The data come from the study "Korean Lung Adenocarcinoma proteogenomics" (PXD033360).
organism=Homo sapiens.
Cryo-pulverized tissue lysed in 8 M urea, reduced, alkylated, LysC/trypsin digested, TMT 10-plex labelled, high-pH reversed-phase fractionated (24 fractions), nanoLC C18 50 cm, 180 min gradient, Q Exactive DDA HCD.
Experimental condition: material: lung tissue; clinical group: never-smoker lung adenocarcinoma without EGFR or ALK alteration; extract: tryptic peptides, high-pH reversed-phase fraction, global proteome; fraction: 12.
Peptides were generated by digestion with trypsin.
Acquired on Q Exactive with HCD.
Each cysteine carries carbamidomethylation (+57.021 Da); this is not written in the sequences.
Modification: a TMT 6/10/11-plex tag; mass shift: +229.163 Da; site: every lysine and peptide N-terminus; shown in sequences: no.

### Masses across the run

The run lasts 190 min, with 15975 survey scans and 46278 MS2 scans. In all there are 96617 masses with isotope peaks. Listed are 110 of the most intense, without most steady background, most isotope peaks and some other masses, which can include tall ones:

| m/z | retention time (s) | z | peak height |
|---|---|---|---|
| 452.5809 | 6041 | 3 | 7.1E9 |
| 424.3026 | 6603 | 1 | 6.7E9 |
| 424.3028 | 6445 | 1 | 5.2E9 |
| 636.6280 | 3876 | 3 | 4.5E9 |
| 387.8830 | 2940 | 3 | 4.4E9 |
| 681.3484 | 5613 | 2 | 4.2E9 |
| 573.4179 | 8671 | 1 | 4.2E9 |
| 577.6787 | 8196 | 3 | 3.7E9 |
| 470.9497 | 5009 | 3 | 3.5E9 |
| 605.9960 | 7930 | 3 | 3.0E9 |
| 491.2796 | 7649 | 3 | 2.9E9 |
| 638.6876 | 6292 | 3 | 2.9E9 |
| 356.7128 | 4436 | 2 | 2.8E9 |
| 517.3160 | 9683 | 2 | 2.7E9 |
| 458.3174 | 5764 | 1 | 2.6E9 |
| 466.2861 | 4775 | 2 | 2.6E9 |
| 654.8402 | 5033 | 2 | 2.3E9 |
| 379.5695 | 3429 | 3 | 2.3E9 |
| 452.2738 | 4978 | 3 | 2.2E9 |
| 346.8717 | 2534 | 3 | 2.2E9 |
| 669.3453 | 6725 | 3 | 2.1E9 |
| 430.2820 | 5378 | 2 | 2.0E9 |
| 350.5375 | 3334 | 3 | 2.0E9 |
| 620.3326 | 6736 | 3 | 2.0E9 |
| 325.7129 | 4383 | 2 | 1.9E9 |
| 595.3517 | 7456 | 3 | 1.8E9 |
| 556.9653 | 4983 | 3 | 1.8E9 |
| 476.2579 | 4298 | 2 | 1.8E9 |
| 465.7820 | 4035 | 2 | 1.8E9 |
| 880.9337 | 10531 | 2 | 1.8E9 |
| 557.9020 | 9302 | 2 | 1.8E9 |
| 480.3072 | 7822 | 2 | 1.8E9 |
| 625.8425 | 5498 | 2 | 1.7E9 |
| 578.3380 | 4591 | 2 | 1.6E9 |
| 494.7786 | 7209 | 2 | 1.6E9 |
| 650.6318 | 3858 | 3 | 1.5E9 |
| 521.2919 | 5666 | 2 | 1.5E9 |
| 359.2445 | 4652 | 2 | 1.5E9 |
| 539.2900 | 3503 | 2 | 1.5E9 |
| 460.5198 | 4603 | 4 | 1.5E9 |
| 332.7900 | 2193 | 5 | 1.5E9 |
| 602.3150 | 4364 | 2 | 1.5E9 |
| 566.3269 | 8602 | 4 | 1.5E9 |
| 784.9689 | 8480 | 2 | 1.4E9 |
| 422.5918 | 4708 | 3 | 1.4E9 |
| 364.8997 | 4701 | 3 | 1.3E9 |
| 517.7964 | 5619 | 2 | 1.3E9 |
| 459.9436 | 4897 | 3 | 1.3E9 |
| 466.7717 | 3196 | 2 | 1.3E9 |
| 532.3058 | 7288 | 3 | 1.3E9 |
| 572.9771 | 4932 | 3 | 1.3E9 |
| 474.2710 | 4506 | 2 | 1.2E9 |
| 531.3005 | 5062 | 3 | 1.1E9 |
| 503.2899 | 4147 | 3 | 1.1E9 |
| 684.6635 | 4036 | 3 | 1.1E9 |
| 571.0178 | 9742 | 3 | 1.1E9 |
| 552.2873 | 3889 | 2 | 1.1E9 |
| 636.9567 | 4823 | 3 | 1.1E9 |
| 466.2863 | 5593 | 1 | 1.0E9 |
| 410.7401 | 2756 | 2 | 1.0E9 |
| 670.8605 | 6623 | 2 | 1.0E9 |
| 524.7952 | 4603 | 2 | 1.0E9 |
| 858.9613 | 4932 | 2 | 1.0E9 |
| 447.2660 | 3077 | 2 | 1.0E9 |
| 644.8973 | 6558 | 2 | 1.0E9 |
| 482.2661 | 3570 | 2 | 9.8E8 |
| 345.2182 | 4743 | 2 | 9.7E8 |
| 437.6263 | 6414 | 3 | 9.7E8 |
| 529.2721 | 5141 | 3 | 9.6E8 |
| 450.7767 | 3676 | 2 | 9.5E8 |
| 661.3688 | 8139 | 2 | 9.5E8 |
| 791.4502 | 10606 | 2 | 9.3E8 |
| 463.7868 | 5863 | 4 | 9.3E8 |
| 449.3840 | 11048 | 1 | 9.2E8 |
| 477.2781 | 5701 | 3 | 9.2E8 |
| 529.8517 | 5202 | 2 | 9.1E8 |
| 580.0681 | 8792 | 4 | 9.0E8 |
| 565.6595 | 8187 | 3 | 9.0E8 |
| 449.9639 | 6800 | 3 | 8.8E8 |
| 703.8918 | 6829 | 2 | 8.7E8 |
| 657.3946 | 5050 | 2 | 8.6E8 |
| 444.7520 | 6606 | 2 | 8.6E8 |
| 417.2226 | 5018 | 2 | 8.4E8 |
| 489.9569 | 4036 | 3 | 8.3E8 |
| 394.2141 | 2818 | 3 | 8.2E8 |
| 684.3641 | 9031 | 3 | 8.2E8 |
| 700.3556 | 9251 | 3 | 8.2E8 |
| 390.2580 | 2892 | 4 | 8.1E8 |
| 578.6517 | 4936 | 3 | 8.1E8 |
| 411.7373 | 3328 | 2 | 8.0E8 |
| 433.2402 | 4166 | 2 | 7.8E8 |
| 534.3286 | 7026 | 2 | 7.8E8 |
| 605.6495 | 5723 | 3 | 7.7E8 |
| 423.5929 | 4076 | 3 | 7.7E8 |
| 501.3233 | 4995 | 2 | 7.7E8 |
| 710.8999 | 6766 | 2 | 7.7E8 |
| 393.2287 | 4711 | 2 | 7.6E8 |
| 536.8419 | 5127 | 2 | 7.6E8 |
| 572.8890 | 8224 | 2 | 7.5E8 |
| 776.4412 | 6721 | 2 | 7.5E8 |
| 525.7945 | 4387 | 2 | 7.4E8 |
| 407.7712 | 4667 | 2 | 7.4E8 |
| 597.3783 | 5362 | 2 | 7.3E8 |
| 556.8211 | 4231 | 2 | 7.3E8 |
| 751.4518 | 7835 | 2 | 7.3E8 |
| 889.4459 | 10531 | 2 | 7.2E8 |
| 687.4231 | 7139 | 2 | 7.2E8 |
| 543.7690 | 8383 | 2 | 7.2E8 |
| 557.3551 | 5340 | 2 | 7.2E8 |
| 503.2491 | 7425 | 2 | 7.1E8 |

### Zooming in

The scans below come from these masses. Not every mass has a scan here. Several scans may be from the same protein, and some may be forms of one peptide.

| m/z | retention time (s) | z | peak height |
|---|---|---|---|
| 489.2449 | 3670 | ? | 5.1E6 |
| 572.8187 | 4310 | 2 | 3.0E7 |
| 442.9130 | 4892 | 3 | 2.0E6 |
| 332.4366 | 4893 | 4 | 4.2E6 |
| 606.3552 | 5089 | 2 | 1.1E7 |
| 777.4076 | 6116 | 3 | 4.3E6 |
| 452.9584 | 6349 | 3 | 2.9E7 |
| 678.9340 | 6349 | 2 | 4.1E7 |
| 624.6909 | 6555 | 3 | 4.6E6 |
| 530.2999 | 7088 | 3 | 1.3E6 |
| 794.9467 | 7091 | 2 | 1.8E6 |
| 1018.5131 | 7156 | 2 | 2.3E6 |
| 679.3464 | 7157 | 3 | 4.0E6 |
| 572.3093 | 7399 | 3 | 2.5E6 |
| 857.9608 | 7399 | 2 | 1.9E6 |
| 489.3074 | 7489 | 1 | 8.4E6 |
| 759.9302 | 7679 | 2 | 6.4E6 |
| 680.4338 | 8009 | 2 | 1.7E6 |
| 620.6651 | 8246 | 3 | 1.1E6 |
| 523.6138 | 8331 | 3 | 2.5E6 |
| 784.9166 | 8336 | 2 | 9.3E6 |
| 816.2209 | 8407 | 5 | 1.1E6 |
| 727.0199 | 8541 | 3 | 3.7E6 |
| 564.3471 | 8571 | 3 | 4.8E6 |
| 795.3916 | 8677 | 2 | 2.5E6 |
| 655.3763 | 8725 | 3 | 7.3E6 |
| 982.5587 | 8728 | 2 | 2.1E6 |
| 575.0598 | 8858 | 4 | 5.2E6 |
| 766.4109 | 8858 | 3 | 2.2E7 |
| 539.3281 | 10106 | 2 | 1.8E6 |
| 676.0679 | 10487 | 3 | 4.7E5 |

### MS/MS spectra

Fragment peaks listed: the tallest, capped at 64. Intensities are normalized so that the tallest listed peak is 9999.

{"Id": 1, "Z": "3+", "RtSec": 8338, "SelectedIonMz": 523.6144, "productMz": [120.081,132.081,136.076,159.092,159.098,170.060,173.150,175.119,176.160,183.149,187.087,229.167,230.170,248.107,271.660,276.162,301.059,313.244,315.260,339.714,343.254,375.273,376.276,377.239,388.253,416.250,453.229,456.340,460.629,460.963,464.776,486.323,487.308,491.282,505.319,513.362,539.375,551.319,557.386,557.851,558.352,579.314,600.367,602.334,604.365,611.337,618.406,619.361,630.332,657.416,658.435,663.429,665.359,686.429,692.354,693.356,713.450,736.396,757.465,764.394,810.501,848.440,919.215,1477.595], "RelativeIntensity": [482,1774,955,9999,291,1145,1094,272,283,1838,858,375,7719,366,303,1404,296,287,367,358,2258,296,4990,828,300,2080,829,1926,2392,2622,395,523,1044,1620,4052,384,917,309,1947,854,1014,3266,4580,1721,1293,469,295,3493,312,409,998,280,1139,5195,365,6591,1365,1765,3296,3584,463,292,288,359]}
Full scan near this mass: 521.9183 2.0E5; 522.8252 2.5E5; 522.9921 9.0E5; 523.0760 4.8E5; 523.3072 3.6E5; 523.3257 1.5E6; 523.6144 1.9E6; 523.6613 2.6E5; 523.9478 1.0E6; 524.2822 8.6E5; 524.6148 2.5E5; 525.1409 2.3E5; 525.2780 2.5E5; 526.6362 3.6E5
Candidates, best first:
- WYNAWNEK	99%
Fragment assignments: 136.08 [immonium Y] | 159.09 [immonium W] | 230.17 [cleaved tag] | 376.28 [y1] | 388.25 [a1] | 416.25 [b1] | 487.31 [y2-H2O] | 505.32 [y2] | 551.32 [a2] | 579.31 [b2] | 602.33 [y3-NH3] | 619.36 [y3] | 665.36 [a3] | 693.36 [b3] | 736.40 [a4] | 764.39 [b4]

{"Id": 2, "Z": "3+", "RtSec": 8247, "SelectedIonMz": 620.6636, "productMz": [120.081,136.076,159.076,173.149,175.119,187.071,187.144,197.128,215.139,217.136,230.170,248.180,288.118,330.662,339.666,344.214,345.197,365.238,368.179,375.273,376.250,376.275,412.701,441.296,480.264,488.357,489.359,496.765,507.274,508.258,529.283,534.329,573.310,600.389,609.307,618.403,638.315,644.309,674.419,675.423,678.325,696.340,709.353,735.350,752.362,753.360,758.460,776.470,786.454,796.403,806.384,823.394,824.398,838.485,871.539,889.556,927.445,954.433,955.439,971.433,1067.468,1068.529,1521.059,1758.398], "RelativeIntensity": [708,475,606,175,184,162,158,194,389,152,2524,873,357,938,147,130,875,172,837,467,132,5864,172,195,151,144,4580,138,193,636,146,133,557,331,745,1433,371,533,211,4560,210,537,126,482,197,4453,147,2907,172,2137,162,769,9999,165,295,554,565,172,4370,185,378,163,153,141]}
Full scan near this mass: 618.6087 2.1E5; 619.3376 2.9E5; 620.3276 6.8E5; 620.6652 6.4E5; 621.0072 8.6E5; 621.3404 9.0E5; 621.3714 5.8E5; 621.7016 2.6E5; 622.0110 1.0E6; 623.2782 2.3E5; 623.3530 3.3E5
Candidates, best first:
- DYTSGAM[Oxidation]LTGELK	99%
Fragment assignments: 136.08 [immonium Y] | 159.08 [int TG] | 187.07 [int GE] | 187.14 [int LT-CO] | 197.13 [int LT-H2O] | 215.14 [int LT] | 230.17 [cleaved tag] | 288.12 [int TGE] | 345.20 [b1] | 376.28 [y1] | 480.26 [a2] | 489.36 [y2] | 508.26 [b2] | 600.39 [y3-H2O] | 609.31 [b3] | 618.40 [y3] | 675.42 [y4] | 678.33 [b4-H2O] | 696.34 [b4] | 735.35 [b5-H2O] | 753.36 [b5] | 758.46 [y5-H2O] | 776.47 [y5] | 796.40 [a6] | 806.38 [b6-H2O] | 824.40 [b6] | 871.54 [y6-H2O] | 889.56 [y6] | 971.43 [b7]

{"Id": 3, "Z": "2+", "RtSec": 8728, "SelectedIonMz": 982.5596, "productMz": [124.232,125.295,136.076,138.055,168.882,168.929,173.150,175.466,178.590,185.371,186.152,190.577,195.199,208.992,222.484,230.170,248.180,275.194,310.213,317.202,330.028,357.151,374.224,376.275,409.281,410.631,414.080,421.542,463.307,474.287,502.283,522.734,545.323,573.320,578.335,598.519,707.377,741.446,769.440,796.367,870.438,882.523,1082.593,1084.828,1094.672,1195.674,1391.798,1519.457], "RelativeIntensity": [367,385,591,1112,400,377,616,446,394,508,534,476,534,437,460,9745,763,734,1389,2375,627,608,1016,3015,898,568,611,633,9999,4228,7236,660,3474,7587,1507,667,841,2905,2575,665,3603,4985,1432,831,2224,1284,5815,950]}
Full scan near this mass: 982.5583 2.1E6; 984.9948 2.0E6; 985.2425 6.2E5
Candidates, best first:
- SGQAPVLVIYEDSK	99%
Fragment assignments: 136.08 [immonium Y] | 230.17 [cleaved tag] | 310.21 [int PVL] | 317.20 [b1] | 374.22 [b2] | 376.28 [y1] | 409.28 [int PVLV] | 463.31 [y2] | 474.29 [a3] | 502.28 [b3] | 545.32 [a4] | 573.32 [b4] | 578.34 [y3] | 707.38 [y4] | 741.45 [a6] | 769.44 [b6] | 870.44 [y5] | 882.52 [b7] | 1082.59 [y7] | 1094.67 [b9] | 1195.67 [y8] | 1391.80 [y10]

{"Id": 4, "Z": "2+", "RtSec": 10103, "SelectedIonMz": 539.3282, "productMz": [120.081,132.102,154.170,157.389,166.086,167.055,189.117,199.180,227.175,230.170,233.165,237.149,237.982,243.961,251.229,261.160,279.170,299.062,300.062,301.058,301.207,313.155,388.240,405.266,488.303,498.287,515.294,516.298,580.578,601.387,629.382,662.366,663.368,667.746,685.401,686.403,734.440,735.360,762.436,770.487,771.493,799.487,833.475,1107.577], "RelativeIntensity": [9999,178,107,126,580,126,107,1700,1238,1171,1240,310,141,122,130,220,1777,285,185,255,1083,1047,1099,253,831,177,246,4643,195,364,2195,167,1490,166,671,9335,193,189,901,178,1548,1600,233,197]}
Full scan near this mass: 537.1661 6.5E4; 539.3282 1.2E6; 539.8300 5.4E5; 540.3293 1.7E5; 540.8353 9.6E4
Candidates, best first:
- ASQLGIFI	99%
Fragment assignments: 120.08 [immonium F] | 132.10 [y1] | 230.17 [cleaved tag] | 261.16 [y2-H2O] | 279.17 [y2] | 301.21 [b1] | 388.24 [b2] | 488.30 [a3] | 498.29 [b3-H2O] | 516.30 [b3] | 601.39 [a4] | 629.38 [b4] | 686.40 [b5] | 771.49 [a6] | 799.49 [b6]

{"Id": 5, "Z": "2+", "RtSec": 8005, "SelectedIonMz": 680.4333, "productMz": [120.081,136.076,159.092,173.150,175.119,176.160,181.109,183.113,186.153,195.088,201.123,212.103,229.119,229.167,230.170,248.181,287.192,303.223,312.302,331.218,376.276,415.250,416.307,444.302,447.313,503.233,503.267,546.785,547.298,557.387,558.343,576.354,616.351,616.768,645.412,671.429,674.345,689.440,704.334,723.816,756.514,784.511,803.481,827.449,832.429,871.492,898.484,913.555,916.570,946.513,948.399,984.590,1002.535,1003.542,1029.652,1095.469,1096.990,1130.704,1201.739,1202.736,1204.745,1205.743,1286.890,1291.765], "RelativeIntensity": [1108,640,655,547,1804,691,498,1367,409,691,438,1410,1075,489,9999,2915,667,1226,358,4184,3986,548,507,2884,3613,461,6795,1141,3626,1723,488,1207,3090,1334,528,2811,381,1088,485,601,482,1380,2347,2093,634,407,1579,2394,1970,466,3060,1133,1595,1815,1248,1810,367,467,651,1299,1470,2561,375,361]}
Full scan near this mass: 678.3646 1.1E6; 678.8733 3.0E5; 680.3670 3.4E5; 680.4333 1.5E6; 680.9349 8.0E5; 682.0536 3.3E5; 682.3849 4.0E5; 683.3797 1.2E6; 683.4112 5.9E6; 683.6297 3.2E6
Candidates, best first:
- TILNLEAK	99%
Fragment assignments: 230.17 [cleaved tag] | 303.22 [a1] | 331.22 [b1] | 376.28 [y1] | 416.31 [a2] | 444.30 [b2] | 447.31 [y2] | 557.39 [b3] | 558.34 [y3-H2O] | 576.35 [y3] | 671.43 [b4] | 689.44 [y4] | 756.51 [a5] | 784.51 [b5] | 803.48 [y5] | 913.56 [b6] | 916.57 [y6] | 984.59 [b7] | 1029.65 [y7]

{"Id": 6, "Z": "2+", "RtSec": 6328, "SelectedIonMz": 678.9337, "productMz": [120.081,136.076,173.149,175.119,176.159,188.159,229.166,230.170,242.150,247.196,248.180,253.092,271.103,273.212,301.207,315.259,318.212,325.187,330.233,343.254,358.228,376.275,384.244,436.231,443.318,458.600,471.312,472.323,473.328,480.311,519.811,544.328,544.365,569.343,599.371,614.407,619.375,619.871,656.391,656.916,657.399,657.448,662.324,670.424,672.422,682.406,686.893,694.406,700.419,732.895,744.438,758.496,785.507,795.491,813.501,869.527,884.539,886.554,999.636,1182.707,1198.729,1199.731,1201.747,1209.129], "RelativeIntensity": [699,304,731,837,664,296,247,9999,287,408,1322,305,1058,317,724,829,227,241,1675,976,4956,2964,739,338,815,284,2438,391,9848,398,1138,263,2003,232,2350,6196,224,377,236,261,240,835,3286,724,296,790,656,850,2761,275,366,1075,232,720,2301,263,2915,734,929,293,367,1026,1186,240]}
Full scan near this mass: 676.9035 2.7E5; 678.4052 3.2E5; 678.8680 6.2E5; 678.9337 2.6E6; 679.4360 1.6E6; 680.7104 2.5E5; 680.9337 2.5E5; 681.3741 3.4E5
Candidates, best first:
- QLQTLAPK	99%
Fragment assignments: 230.17 [cleaved tag] | 242.15 [int LQ] | 330.23 [a1] | 358.23 [b1] | 376.28 [y1] | 443.32 [a2] | 471.31 [b2] | 473.33 [y2] | 544.37 [y3] | 599.37 [b3] | 657.45 [y4] | 670.42 [prec-NH3^2] | 672.42 [a4] | 682.41 [b4-H2O] | 700.42 [b4] | 758.50 [y5] | 785.51 [a5] | 795.49 [b5-H2O] | 813.50 [b5] | 869.53 [y6-NH3] | 884.54 [b6] | 886.55 [y6] | 999.64 [y7]

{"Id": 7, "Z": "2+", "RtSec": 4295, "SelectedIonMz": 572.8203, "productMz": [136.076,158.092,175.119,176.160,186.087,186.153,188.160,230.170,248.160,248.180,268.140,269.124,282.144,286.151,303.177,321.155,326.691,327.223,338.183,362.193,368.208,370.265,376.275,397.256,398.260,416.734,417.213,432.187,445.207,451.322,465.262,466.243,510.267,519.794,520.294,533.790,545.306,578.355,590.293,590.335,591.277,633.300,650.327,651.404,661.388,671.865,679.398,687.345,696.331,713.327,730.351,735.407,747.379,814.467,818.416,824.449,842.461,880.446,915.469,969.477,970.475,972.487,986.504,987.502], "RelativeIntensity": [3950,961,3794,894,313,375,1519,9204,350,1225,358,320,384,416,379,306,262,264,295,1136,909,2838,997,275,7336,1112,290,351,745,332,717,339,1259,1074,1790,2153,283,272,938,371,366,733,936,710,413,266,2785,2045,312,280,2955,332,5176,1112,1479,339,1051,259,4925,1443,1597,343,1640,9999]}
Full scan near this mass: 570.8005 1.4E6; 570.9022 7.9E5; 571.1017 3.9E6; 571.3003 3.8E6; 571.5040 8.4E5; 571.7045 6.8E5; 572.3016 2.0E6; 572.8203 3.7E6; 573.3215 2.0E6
Candidates, best first:
- PAPPSYQR	99%
Fragment assignments: 136.08 [immonium Y] | 158.09 [y1-NH3] | 175.12 [y1] | 230.17 [cleaved tag] | 282.14 [int PPS] | 286.15 [y2-NH3] | 303.18 [y2] | 327.22 [b1] | 370.27 [a2] | 398.26 [b2] | 445.21 [int PPSY] | 466.24 [y3] | 633.30 [y5-NH3] | 650.33 [y5] | 651.40 [a5] | 661.39 [b5-H2O] | 679.40 [b5] | 730.35 [y6-NH3] | 747.38 [y6] | 814.47 [a6] | 818.42 [y7] | 824.45 [b6-H2O] | 842.46 [b6]

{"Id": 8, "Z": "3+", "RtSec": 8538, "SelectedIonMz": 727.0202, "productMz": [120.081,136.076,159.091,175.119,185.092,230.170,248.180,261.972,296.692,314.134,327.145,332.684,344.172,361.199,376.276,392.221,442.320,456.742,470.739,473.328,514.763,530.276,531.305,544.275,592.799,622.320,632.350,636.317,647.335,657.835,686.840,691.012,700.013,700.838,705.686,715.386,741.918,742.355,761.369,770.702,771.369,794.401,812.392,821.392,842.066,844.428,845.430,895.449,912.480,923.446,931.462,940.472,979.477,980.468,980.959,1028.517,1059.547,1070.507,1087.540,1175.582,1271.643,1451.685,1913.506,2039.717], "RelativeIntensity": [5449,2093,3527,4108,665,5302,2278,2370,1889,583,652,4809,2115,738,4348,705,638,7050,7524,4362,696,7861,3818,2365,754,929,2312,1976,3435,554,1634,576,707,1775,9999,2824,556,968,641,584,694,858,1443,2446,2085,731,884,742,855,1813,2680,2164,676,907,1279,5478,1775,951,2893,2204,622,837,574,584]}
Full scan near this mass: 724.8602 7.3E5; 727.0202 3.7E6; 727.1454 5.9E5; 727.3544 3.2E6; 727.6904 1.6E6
Candidates, best first:
- YRDFEFPSEM[Oxidation]TGIWR	99%
Fragment assignments: 120.08 [immonium F] | 136.08 [immonium Y] | 159.09 [immonium W] | 175.12 [y1] | 230.17 [cleaved tag] | 314.13 [int PSE] | 332.68 [b3^2] | 344.17 [y2-NH3] | 361.20 [y2] | 470.74 [b5^2] | 531.31 [y4] | 544.28 [b6^2] | 592.80 [b7^2] | 632.35 [y5] | 636.32 [b8^2] | 647.34 [b3-NH3] | 700.84 [b9^2] | 705.69 [prec-CH4SO^3] | 715.39 [y6-CH4SO] | 761.37 [y6-H2O] | 794.40 [b4-NH3] | 844.43 [y7-CH4SO] | 912.48 [a5] | 923.45 [b5-NH3] | 931.46 [y8-CH4SO] | 940.47 [b5] | 1028.52 [y9-CH4SO] | 1059.55 [a6] | 1070.51 [b6-NH3] | 1087.54 [b6] | 1175.58 [y10-CH4SO] | 1451.69 [y12-CH4SO]

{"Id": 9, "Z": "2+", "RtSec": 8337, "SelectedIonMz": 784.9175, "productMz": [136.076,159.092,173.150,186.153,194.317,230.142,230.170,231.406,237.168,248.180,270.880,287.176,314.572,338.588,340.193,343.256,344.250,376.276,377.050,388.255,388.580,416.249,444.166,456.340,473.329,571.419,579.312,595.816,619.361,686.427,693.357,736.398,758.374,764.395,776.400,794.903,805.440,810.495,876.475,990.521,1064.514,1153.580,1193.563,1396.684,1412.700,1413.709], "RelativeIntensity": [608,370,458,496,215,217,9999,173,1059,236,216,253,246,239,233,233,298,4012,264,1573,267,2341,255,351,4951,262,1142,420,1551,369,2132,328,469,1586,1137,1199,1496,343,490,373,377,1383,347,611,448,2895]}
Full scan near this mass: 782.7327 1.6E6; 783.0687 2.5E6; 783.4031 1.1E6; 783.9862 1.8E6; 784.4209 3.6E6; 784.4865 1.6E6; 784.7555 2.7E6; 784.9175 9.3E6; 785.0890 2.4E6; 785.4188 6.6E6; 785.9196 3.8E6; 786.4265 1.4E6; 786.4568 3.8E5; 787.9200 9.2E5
Same neutral mass as scan 1, in a different charge state and at about the same time. The peaks in common include that scan's b1, b2, b3, b4, y1 and y3.
Candidates, best first:
- WYNAWNEK	99%
Fragment assignments: 136.08 [immonium Y] | 159.09 [immonium W] | 230.17 [cleaved tag] | 376.28 [y1] | 388.26 [a1] | 416.25 [b1] | 579.31 [b2] | 619.36 [y3] | 693.36 [b3] | 736.40 [a4] | 764.40 [b4] | 776.40 [prec-NH3^2] | 805.44 [y4] | 876.48 [y5] | 990.52 [y6] | 1064.51 [b6] | 1153.58 [y7] | 1193.56 [b7]

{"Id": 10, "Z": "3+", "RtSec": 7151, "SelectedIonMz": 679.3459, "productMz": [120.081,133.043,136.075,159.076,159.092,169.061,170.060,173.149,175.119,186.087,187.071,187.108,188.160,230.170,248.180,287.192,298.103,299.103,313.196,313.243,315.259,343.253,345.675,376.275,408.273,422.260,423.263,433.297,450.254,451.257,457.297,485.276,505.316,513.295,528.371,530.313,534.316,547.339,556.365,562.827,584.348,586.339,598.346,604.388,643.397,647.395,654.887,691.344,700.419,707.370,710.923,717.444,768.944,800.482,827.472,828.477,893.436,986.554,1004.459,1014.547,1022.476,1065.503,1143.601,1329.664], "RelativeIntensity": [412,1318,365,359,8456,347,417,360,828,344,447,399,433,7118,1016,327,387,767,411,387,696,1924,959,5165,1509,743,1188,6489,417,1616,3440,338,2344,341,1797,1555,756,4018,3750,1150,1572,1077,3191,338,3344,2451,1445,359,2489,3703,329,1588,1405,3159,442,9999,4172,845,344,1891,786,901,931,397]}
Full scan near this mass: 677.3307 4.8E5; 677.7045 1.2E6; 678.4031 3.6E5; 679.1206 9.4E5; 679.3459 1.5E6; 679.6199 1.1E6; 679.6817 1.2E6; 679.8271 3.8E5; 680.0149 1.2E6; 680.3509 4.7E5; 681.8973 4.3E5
Candidates, best first:
- INVSGQWEGECNGK	99%
Fragment assignments: 133.04 [immonium C(cam)] | 159.08 [int EG-CO] | 159.09 [immonium W] | 169.06 [int EG-H2O] | 186.09 [int GQ] | 187.07 [int EG] | 187.11 [int VS] | 230.17 [cleaved tag] | 315.26 [a1] | 343.25 [b1] | 345.68 [y4-NH3^2] | 376.28 [y1] | 433.30 [y2] | 457.30 [b2] | 528.37 [a3] | 530.31 [y3-NH3] | 547.34 [y3] | 556.37 [b3] | 643.40 [b4] | 700.42 [b5] | 707.37 [y4] | 800.48 [a6] | 828.48 [b6] | 893.44 [y6] | 986.55 [a7] | 1004.46 [y7-H2O] | 1014.55 [b7] | 1022.48 [y7] | 1143.60 [b8] | 1329.66 [b10]

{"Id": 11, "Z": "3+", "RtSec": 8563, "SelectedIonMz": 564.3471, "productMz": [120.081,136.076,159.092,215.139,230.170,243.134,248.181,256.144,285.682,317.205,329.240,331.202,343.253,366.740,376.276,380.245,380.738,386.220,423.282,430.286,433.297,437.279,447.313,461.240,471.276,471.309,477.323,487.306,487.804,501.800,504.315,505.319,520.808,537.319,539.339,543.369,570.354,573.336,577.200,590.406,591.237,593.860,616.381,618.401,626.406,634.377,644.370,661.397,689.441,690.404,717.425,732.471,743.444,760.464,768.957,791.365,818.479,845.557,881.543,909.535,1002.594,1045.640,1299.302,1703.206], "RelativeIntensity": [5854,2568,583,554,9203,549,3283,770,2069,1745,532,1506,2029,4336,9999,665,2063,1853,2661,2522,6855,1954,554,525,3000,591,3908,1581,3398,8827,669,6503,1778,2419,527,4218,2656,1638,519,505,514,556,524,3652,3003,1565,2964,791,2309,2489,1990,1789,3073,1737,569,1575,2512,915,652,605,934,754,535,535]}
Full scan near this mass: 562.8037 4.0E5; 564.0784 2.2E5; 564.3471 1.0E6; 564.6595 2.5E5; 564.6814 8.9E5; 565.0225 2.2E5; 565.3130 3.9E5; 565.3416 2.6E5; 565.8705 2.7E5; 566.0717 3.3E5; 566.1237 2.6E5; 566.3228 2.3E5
Candidates, best first:
- RFGAVLEALEK	99%
Fragment assignments: 120.08 [immonium F] | 215.14 [int LE-CO] | 230.17 [cleaved tag] | 243.13 [int LE] | 331.20 [b4^2] | 376.28 [y1] | 380.74 [b5^2] | 437.28 [b6^2] | 487.31 [y2-H2O] | 501.80 [b7^2] | 505.32 [y2] | 537.32 [b8^2] | 573.34 [b3-NH3] | 593.86 [b9^2] | 618.40 [y3] | 644.37 [b4-NH3] | 661.40 [b4] | 689.44 [y4] | 732.47 [a5] | 743.44 [b5-NH3] | 760.46 [b5] | 818.48 [y5] | 1002.59 [b7]

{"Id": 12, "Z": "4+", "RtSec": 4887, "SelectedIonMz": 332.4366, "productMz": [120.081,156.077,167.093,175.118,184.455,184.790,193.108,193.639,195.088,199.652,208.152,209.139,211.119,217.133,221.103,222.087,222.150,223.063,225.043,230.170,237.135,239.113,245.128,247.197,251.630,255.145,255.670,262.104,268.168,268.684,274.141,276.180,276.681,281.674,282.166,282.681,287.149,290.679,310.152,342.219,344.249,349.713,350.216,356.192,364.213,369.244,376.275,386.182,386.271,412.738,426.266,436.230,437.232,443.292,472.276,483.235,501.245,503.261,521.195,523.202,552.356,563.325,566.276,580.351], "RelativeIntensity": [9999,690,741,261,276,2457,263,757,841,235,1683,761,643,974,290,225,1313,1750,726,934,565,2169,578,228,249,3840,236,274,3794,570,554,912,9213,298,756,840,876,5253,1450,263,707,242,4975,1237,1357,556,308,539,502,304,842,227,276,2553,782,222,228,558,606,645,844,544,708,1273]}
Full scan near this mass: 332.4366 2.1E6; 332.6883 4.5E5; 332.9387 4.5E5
Candidates, best first:
- RGHFPFTHV	99%
Fragment assignments: 120.08 [immonium F] | 167.09 [int GH-CO] | 193.64 [b1^2] | 195.09 [int GH] | 211.12 [int TH-CO] | 217.13 [int FP-CO] | 221.10 [int TH-H2O] | 222.15 [b2^2] | 230.17 [cleaved tag] | 237.14 [y2-H2O] | 239.11 [int TH] | 245.13 [int FP] | 255.15 [y2] | 281.67 [b3-H2O^2] | 282.17 [b3-NH3^2] | 290.68 [b3^2] | 356.19 [y3] | 364.21 [b4^2] | 386.18 [int FTH] | 386.27 [b1] | 412.74 [b5^2] | 426.27 [b2-NH3] | 443.29 [b2] | 483.24 [int PFTH] | 503.26 [y4] | 552.36 [a3] | 563.33 [b3-NH3] | 580.35 [b3]

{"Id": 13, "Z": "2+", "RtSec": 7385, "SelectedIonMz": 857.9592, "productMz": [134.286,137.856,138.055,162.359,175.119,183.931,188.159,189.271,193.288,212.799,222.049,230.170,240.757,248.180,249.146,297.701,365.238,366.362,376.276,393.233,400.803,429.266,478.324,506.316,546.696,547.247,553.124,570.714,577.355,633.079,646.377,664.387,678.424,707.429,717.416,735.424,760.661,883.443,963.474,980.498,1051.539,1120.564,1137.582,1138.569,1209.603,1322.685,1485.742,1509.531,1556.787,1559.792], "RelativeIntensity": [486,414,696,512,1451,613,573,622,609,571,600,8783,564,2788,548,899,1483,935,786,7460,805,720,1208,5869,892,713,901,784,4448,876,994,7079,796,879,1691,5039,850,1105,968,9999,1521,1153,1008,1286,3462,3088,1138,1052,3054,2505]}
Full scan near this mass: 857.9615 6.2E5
Candidates, best first:
- YLASAPPPLCPSGR	99%
Fragment assignments: 175.12 [y1] | 230.17 [cleaved tag] | 365.24 [a1] | 393.23 [b1] | 478.32 [a2] | 506.32 [b2] | 577.36 [b3] | 646.38 [b4-H2O] | 664.39 [b4] | 707.43 [a5] | 717.42 [b5-H2O] | 735.42 [b5] | 883.44 [y8] | 963.47 [y9-NH3] | 980.50 [y9] | 1051.54 [y10] | 1120.56 [y11-H2O] | 1138.57 [y11] | 1209.60 [y12] | 1322.69 [y13]

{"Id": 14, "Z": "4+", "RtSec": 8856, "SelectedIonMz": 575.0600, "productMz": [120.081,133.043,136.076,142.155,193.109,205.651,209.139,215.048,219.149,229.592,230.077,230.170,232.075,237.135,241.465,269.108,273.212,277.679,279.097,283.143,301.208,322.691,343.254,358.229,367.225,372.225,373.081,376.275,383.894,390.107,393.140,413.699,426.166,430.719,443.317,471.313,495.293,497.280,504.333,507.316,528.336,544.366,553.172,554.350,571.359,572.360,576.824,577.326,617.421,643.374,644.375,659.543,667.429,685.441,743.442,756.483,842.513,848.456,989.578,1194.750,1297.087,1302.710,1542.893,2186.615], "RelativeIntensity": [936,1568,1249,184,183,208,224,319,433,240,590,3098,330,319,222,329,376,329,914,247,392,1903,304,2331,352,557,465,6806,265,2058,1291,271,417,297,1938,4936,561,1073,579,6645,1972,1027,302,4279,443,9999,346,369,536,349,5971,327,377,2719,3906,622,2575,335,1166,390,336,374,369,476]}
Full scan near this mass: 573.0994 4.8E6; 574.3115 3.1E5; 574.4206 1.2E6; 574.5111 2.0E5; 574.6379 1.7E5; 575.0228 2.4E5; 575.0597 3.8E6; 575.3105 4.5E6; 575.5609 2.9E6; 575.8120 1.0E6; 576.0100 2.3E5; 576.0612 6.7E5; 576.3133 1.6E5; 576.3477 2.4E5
Candidates, best first:
- AGLTIACNDYFVVHMK	99%
Fragment assignments: 120.08 [immonium F] | 133.04 [immonium C(cam)] | 136.08 [immonium Y] | 209.14 [int VH-CO] | 230.08 [int ND] | 230.17 [cleaved tag] | 232.08 [int AC] | 237.14 [int VH] | 269.11 [int HM] | 273.21 [a1] | 279.10 [int DY] | 301.21 [b1] | 322.69 [y3^2] | 358.23 [b2] | 372.23 [y4^2] | 376.28 [y1] | 390.11 [int CND] | 393.14 [int NDY] | 426.17 [int DYF] | 443.32 [a3] | 471.31 [b3] | 495.29 [y6^2] | 507.32 [y2] | 544.37 [a4] | 553.17 [int CNDY] | 554.35 [b4-H2O] | 572.36 [b4] | 576.82 [y7^2] | 577.33 [y7^2 M+1] | 644.38 [y3] | 667.43 [b5-H2O] | 685.44 [b5] | 743.44 [y4] | 756.48 [b6] | 842.51 [y5] | 989.58 [y6]

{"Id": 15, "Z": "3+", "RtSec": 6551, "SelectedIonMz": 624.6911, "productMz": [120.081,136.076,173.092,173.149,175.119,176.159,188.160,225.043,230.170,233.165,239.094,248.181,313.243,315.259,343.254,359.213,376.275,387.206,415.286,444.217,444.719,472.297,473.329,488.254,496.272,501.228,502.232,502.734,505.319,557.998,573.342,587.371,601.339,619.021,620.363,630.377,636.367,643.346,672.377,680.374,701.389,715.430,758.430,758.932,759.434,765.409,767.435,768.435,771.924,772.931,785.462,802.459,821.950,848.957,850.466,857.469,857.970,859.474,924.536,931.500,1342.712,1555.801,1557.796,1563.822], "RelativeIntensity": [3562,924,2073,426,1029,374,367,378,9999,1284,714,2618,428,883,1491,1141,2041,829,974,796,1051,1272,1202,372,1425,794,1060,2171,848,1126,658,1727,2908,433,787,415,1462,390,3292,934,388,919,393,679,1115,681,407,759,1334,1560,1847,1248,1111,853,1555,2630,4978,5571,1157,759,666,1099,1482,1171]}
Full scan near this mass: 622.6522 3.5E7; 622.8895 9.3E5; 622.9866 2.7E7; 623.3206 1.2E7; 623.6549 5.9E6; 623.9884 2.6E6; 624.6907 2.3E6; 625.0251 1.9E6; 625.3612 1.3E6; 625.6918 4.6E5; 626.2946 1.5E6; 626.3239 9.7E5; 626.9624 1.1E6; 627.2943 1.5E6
Candidates, best first:
- LEEALRESQGKPG	99%
Fragment assignments: 173.09 [y2] | 230.17 [cleaved tag] | 315.26 [a1] | 343.25 [b1] | 472.30 [b2] | 573.34 [a3] | 587.37 [y4] | 601.34 [b3] | 619.02 [prec-NH3^3] | 630.38 [int SQGK] | 636.37 [y10^2] | 643.35 [b9^2] | 672.38 [b4] | 715.43 [y5] | 765.41 [y12^2] | 785.46 [b5] | 802.46 [y6] | 924.54 [b6-NH3] | 931.50 [y7] | 1342.71 [b10]

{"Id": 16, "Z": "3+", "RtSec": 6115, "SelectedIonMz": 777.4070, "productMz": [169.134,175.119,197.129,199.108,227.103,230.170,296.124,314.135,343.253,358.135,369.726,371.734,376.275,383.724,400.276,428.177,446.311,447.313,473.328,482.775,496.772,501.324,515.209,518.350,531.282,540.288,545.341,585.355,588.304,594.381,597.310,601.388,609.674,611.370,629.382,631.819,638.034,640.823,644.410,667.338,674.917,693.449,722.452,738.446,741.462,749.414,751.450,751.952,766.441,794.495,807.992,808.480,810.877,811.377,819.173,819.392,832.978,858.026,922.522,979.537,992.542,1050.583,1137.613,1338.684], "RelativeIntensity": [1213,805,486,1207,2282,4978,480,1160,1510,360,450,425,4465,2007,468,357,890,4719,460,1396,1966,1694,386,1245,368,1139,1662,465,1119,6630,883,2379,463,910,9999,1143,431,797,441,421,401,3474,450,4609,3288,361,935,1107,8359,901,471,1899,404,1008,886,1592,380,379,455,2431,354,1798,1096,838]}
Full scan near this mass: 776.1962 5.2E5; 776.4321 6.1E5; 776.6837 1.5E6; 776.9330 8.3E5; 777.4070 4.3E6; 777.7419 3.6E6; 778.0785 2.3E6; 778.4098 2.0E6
Candidates, best first:
- LGTQHPESNSAGNDVFAK	99%
Fragment assignments: 199.11 [int PE-CO] | 227.10 [int PE] | 230.17 [cleaved tag] | 296.12 [int PES-H2O] | 314.14 [int PES] | 343.25 [b1] | 358.14 [int AGND] | 376.28 [y1] | 383.72 [b5^2] | 400.28 [b2] | 428.18 [int PESN] | 447.31 [y2] | 473.33 [a3] | 496.77 [b7^2] | 501.32 [b3] | 515.21 [int PESNS] | 531.28 [b8-H2O^2] | 540.29 [b8^2] | 588.30 [b9-H2O^2] | 594.38 [y3] | 597.31 [b9^2] | 601.39 [a4] | 611.37 [b4-H2O] | 629.38 [b4] | 631.82 [b10-H2O^2] | 640.82 [b10^2] | 667.34 [b11-H2O^2] | 693.45 [y4] | 738.45 [a5] | 749.41 [b5-NH3] | 766.44 [b5] | 808.48 [y5] | 810.88 [b14-NH3^2] | 819.39 [b14^2] | 922.52 [y6] | 979.54 [y7] | 992.54 [b7] | 1050.58 [y8] | 1137.61 [y9] | 1338.68 [y11]

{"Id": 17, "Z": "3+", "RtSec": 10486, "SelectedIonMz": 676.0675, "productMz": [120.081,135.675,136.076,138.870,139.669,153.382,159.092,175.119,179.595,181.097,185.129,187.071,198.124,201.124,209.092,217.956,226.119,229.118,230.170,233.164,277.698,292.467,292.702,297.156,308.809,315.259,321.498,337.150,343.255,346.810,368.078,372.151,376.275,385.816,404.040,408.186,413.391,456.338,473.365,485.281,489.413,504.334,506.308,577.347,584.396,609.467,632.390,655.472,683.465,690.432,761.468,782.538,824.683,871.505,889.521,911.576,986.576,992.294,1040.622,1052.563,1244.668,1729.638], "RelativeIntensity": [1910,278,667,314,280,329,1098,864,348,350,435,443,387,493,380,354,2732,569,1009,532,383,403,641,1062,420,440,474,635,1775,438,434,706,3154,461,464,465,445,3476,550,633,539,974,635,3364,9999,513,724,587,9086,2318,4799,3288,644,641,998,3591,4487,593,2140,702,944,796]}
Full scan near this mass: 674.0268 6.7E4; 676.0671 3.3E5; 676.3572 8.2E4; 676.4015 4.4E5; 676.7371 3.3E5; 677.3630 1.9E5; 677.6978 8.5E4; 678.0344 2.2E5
Candidates, best first:
- LLQVVEEPQALAAFLR	99%
Fragment assignments: 120.08 [immonium F] | 175.12 [y1] | 185.13 [int AL] | 198.12 [int PQ-CO] | 201.12 [int VE-CO] | 226.12 [int PQ] | 229.12 [int VE] | 230.17 [cleaved tag] | 297.16 [int PQA] | 315.26 [a1] | 343.26 [b1] | 456.34 [b2] | 485.28 [y9-NH3^2] | 506.31 [y4] | 577.35 [y5] | 584.40 [b3] | 655.47 [a4] | 683.47 [b4] | 690.43 [y6] | 761.47 [y7] | 782.54 [b5] | 889.52 [y8] | 911.58 [b6] | 986.58 [y9] | 1040.62 [b7] | 1244.67 [y11]

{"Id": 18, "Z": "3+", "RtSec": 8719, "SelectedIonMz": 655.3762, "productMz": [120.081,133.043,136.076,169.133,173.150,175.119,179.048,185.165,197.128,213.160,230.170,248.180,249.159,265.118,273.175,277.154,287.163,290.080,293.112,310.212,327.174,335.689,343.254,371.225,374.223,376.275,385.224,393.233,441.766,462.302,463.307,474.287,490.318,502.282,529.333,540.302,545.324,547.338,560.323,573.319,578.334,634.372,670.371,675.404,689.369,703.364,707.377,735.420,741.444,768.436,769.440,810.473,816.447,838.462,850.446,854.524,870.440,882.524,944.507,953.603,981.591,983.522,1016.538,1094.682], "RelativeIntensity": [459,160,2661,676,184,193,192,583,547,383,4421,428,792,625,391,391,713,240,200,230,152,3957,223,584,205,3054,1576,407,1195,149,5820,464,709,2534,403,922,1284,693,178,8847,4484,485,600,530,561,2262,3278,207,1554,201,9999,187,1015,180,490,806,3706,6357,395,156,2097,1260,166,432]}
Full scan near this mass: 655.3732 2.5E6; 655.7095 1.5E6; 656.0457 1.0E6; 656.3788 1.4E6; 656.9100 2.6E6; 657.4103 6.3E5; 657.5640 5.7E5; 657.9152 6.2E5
Same neutral mass as scan 3, in a different charge state and at about the same time. Shared peaks include that scan's b6, b7, b9, y1, y2, y3, y4 and y5.
Candidates, best first:
- SGQAPVLVIYEDSK	99%
Fragment assignments: 136.08 [immonium Y] | 169.13 [int PV-CO] | 185.17 [int VL-CO] | 197.13 [int PV] | 213.16 [int VL] | 230.17 [cleaved tag] | 249.16 [int IY-CO] | 265.12 [int YE-CO] | 277.15 [int IY] | 293.11 [int YE] | 310.21 [int PVL] | 374.22 [b2] | 376.28 [y1] | 463.31 [y2] | 474.29 [a3] | 502.28 [b3] | 545.32 [a4] | 560.32 [y3-H2O] | 573.32 [b4] | 578.33 [y3] | 670.37 [b5] | 689.37 [y4-H2O] | 707.38 [y4] | 741.44 [a6] | 769.44 [b6] | 854.52 [a7] | 870.44 [y5] | 882.52 [b7] | 953.60 [a8] | 981.59 [b8] | 983.52 [y6] | 1094.68 [b9]

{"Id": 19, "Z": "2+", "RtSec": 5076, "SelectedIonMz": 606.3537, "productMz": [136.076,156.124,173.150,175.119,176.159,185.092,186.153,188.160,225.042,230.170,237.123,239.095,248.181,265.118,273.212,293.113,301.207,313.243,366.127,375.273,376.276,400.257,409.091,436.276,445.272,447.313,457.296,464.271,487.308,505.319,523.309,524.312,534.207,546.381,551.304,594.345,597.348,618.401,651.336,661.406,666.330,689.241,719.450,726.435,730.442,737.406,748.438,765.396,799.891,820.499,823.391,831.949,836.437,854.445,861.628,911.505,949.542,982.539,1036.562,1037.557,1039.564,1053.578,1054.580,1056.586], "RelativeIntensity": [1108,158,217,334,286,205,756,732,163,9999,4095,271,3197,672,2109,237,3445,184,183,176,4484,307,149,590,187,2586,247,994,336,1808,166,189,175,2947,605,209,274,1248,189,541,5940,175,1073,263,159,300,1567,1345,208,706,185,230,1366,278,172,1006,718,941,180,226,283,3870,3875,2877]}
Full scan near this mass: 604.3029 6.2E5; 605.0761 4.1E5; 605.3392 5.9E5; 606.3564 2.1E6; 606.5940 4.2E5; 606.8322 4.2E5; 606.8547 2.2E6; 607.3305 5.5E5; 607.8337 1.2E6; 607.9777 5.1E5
Candidates, best first:
- AYSDVAK	99%
Fragment assignments: 136.08 [immonium Y] | 230.17 [cleaved tag] | 273.21 [a1] | 301.21 [b1] | 366.13 [int YSD] | 376.28 [y1] | 436.28 [a2] | 447.31 [y2] | 464.27 [b2] | 523.31 [a3] | 546.38 [y3] | 551.30 [b3] | 597.35 [prec-H2O^2] | 661.41 [y4] | 666.33 [b4] | 737.41 [a5] | 748.44 [y5] | 765.40 [b5] | 836.44 [b6] | 911.51 [y6]

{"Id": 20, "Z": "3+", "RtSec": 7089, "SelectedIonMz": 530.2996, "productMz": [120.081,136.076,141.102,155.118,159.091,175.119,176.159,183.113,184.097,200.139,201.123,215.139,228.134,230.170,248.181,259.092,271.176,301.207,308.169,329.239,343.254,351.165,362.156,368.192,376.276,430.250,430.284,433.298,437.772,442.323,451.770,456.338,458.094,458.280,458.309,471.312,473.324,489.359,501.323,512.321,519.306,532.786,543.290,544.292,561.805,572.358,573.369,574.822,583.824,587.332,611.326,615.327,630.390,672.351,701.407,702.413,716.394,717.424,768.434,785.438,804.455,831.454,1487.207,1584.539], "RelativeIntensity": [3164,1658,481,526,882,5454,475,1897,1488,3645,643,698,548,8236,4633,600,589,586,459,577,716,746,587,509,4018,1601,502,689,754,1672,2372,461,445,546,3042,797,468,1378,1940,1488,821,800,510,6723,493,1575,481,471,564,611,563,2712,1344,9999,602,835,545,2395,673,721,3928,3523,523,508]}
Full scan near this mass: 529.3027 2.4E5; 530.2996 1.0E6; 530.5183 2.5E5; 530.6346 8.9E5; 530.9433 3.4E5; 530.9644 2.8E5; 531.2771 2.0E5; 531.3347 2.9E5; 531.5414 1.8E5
Candidates, best first:
- AENAGLSSTAGLLR	99%
Fragment assignments: 175.12 [y1] | 230.17 [cleaved tag] | 271.18 [y2-NH3] | 301.21 [b1] | 430.25 [b2] | 458.31 [y4] | 512.32 [y5-NH3] | 544.29 [b3] | 587.33 [a4] | 615.33 [b4] | 630.39 [y6] | 672.35 [b5] | 717.42 [y7] | 785.44 [b6] | 804.46 [y8]

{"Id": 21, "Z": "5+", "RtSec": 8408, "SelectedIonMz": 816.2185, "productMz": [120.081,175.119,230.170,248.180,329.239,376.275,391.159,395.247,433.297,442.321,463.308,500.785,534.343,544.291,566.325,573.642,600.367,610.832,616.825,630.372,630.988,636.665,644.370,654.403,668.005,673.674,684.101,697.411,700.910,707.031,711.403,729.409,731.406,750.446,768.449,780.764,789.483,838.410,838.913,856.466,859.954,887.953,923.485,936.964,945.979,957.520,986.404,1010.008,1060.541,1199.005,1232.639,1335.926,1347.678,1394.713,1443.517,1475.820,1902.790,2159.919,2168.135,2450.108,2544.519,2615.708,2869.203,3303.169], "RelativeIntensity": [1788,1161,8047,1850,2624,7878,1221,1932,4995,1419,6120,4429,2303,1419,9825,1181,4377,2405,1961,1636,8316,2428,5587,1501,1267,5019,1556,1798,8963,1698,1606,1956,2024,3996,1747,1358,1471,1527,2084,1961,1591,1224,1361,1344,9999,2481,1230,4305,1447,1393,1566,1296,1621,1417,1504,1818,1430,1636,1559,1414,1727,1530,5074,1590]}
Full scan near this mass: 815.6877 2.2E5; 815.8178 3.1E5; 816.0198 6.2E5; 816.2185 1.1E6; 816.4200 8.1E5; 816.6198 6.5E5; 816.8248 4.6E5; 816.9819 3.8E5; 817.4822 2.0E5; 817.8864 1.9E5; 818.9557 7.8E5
Candidates, best first:
- VIPDSDAHRAGLQEGDQVLAVNDVDFQDIEHSK picked at isotope +1	90%
- VIPDSDAHRAGLQEGDQVLAVN[Deamidated]DVDFQDIEHSK	10%
The 1 Da shift has two readings: isotope or deamidation.
Fragment assignments under the best match: 120.08 [immonium F] | 230.17 [cleaved tag] | 329.24 [b1] | 376.28 [y1] | 391.16 [int DFQ] | 442.32 [b2] | 463.31 [y2] | 573.64 [b14^3] | 600.37 [y3] | 610.83 [b9^2] | 616.83 [y8^2] | 630.99 [b16^3] | 654.40 [b4] | 673.67 [b17^3] | 711.40 [y4-H2O] | 729.41 [y4] | 731.41 [b12^2] | 838.41 [y12^2] | 838.91 [y12^2 M+1] | 856.47 [b6] | 859.95 [b14^2] | 945.98 [b16^2] | 957.52 [y6] | 1010.01 [b17^2] | 1232.64 [y8] | 1347.68 [y9] | 2168.14 [y17-H2O]

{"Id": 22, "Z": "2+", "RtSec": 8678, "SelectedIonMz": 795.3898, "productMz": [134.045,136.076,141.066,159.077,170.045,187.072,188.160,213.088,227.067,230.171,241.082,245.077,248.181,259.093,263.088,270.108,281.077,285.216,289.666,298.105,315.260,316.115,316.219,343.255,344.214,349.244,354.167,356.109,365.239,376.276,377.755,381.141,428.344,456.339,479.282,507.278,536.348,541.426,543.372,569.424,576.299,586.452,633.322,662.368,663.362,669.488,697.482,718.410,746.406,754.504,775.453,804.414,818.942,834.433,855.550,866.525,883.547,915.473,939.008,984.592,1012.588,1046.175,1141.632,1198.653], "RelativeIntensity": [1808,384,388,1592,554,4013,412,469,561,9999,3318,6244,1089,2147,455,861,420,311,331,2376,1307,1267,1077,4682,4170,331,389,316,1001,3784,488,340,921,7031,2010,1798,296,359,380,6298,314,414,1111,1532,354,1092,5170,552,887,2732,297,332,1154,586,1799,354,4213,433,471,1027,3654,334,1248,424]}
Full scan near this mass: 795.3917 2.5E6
Candidates, best first:
- LLLQGEEEGEED	99%
Fragment assignments: 134.05 [y1] | 159.08 [int GE-CO] | 187.07 [int GE] | 230.17 [cleaved tag] | 241.08 [int EE-H2O] | 245.08 [y2-H2O] | 259.09 [int EE] | 263.09 [y2] | 298.11 [int GEE-H2O] | 315.26 [a1] | 316.12 [int GEE] | 343.26 [b1] | 428.34 [a2] | 456.34 [b2] | 541.43 [a3] | 569.42 [b3] | 669.49 [a4] | 697.48 [b4] | 754.50 [b5] | 855.55 [a6] | 866.53 [b6-NH3] | 883.55 [b6] | 984.59 [a7] | 1012.59 [b7] | 1141.63 [b8] | 1198.65 [b9]

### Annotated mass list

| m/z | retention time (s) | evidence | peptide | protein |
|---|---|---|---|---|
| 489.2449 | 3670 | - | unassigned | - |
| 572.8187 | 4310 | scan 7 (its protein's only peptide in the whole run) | PAPPSYQR | SUSD2 (rests on one peptide) |
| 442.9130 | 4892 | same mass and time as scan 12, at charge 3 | RGHFPFTHV | CRK |
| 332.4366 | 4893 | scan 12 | RGHFPFTHV | CRK |
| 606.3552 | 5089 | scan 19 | AYSDVAK | CLIC6 (or a close relative) |
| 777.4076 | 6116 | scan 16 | LGTQHPESNSAGNDVFAK | CLIC6 |
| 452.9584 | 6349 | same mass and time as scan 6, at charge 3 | QLQTLAPK | PLD3 |
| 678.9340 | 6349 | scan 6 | QLQTLAPK | PLD3 |
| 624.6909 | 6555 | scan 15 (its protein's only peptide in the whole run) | LEEALRESQGKPG | RASSF5 (rests on one peptide) |
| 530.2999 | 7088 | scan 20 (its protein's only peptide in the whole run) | AENAGLSSTAGLLR | JUNB (rests on one peptide) |
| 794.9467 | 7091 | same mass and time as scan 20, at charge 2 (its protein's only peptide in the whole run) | AENAGLSSTAGLLR | JUNB (rests on one peptide) |
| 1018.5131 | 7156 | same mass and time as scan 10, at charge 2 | INVSGQWEGECNGK | CRK |
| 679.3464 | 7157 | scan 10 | INVSGQWEGECNGK | CRK |
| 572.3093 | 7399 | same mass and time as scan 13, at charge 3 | YLASAPPPLCPSGR | PLD3 |
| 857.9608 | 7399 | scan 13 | YLASAPPPLCPSGR | PLD3 |
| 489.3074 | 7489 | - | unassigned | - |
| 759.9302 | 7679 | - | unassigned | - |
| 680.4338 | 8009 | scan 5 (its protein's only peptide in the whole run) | TILNLEAK | IRAG2 (rests on one peptide) |
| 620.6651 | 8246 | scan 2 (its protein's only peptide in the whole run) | DYTSGAM[Oxidation]LTGELK | WARS1 (rests on one peptide) |
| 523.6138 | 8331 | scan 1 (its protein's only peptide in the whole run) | WYNAWNEK | CXCL14 (rests on one peptide) |
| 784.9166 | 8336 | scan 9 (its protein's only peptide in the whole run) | WYNAWNEK | CXCL14 (rests on one peptide) |
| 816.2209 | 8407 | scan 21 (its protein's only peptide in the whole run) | VIPDSDAHRAGLQEGDQVLAVNDVDFQDIEHSK picked at isotope +1 | PDZD11 (rests on one peptide) |
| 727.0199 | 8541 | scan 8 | YRDFEFPSEM[Oxidation]TGIWR | CLIC6 |
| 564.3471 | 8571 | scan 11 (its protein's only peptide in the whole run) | RFGAVLEALEK | CC2D1B (rests on one peptide) |
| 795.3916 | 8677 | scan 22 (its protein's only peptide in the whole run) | LLLQGEEEGEED | PURA (rests on one peptide) |
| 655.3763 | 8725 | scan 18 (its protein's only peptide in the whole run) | SGQAPVLVIYEDSK | IGLV3-10 (rests on one peptide) |
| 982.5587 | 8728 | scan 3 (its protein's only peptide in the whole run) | SGQAPVLVIYEDSK | IGLV3-10 (rests on one peptide) |
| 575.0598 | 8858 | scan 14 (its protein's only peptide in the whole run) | AGLTIACNDYFVVHMK | S100A10 (rests on one peptide) |
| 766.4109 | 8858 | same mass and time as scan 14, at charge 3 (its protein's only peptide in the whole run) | AGLTIACNDYFVVHMK | S100A10 (rests on one peptide) |
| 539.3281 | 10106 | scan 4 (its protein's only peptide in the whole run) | ASQLGIFI | PDZD11 (rests on one peptide) |
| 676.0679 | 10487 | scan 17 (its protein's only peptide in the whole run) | LLQVVEEPQALAAFLR | GRWD1 (rests on one peptide) |

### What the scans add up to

- Scans 4 and 21: 2 peptides of PDZ domain-containing protein 11 (PDZD11, Q5EBL8). These scans cover residues 67-74 and 77-109 of its 140 residues.
- Scans 6 and 13: 2 peptides of 5'-3' exonuclease PLD3 (PLD3, Q8IV08). These scans cover residues 150-157 and 291-304 of its 490 residues.
- Scans 8, 16 and 19: 3 peptides of Chloride intracellular channel protein 6 (CLIC6, Q96NY7). These scans cover residues 559-576, 657-671 and 695-701 of its 704 residues. 1 of the peptides could also come from a close relative.
- Scans 10 and 12: 2 peptides of Adapter molecule crk (CRK, P46108). These scans cover residues 269-291 of its 304 residues.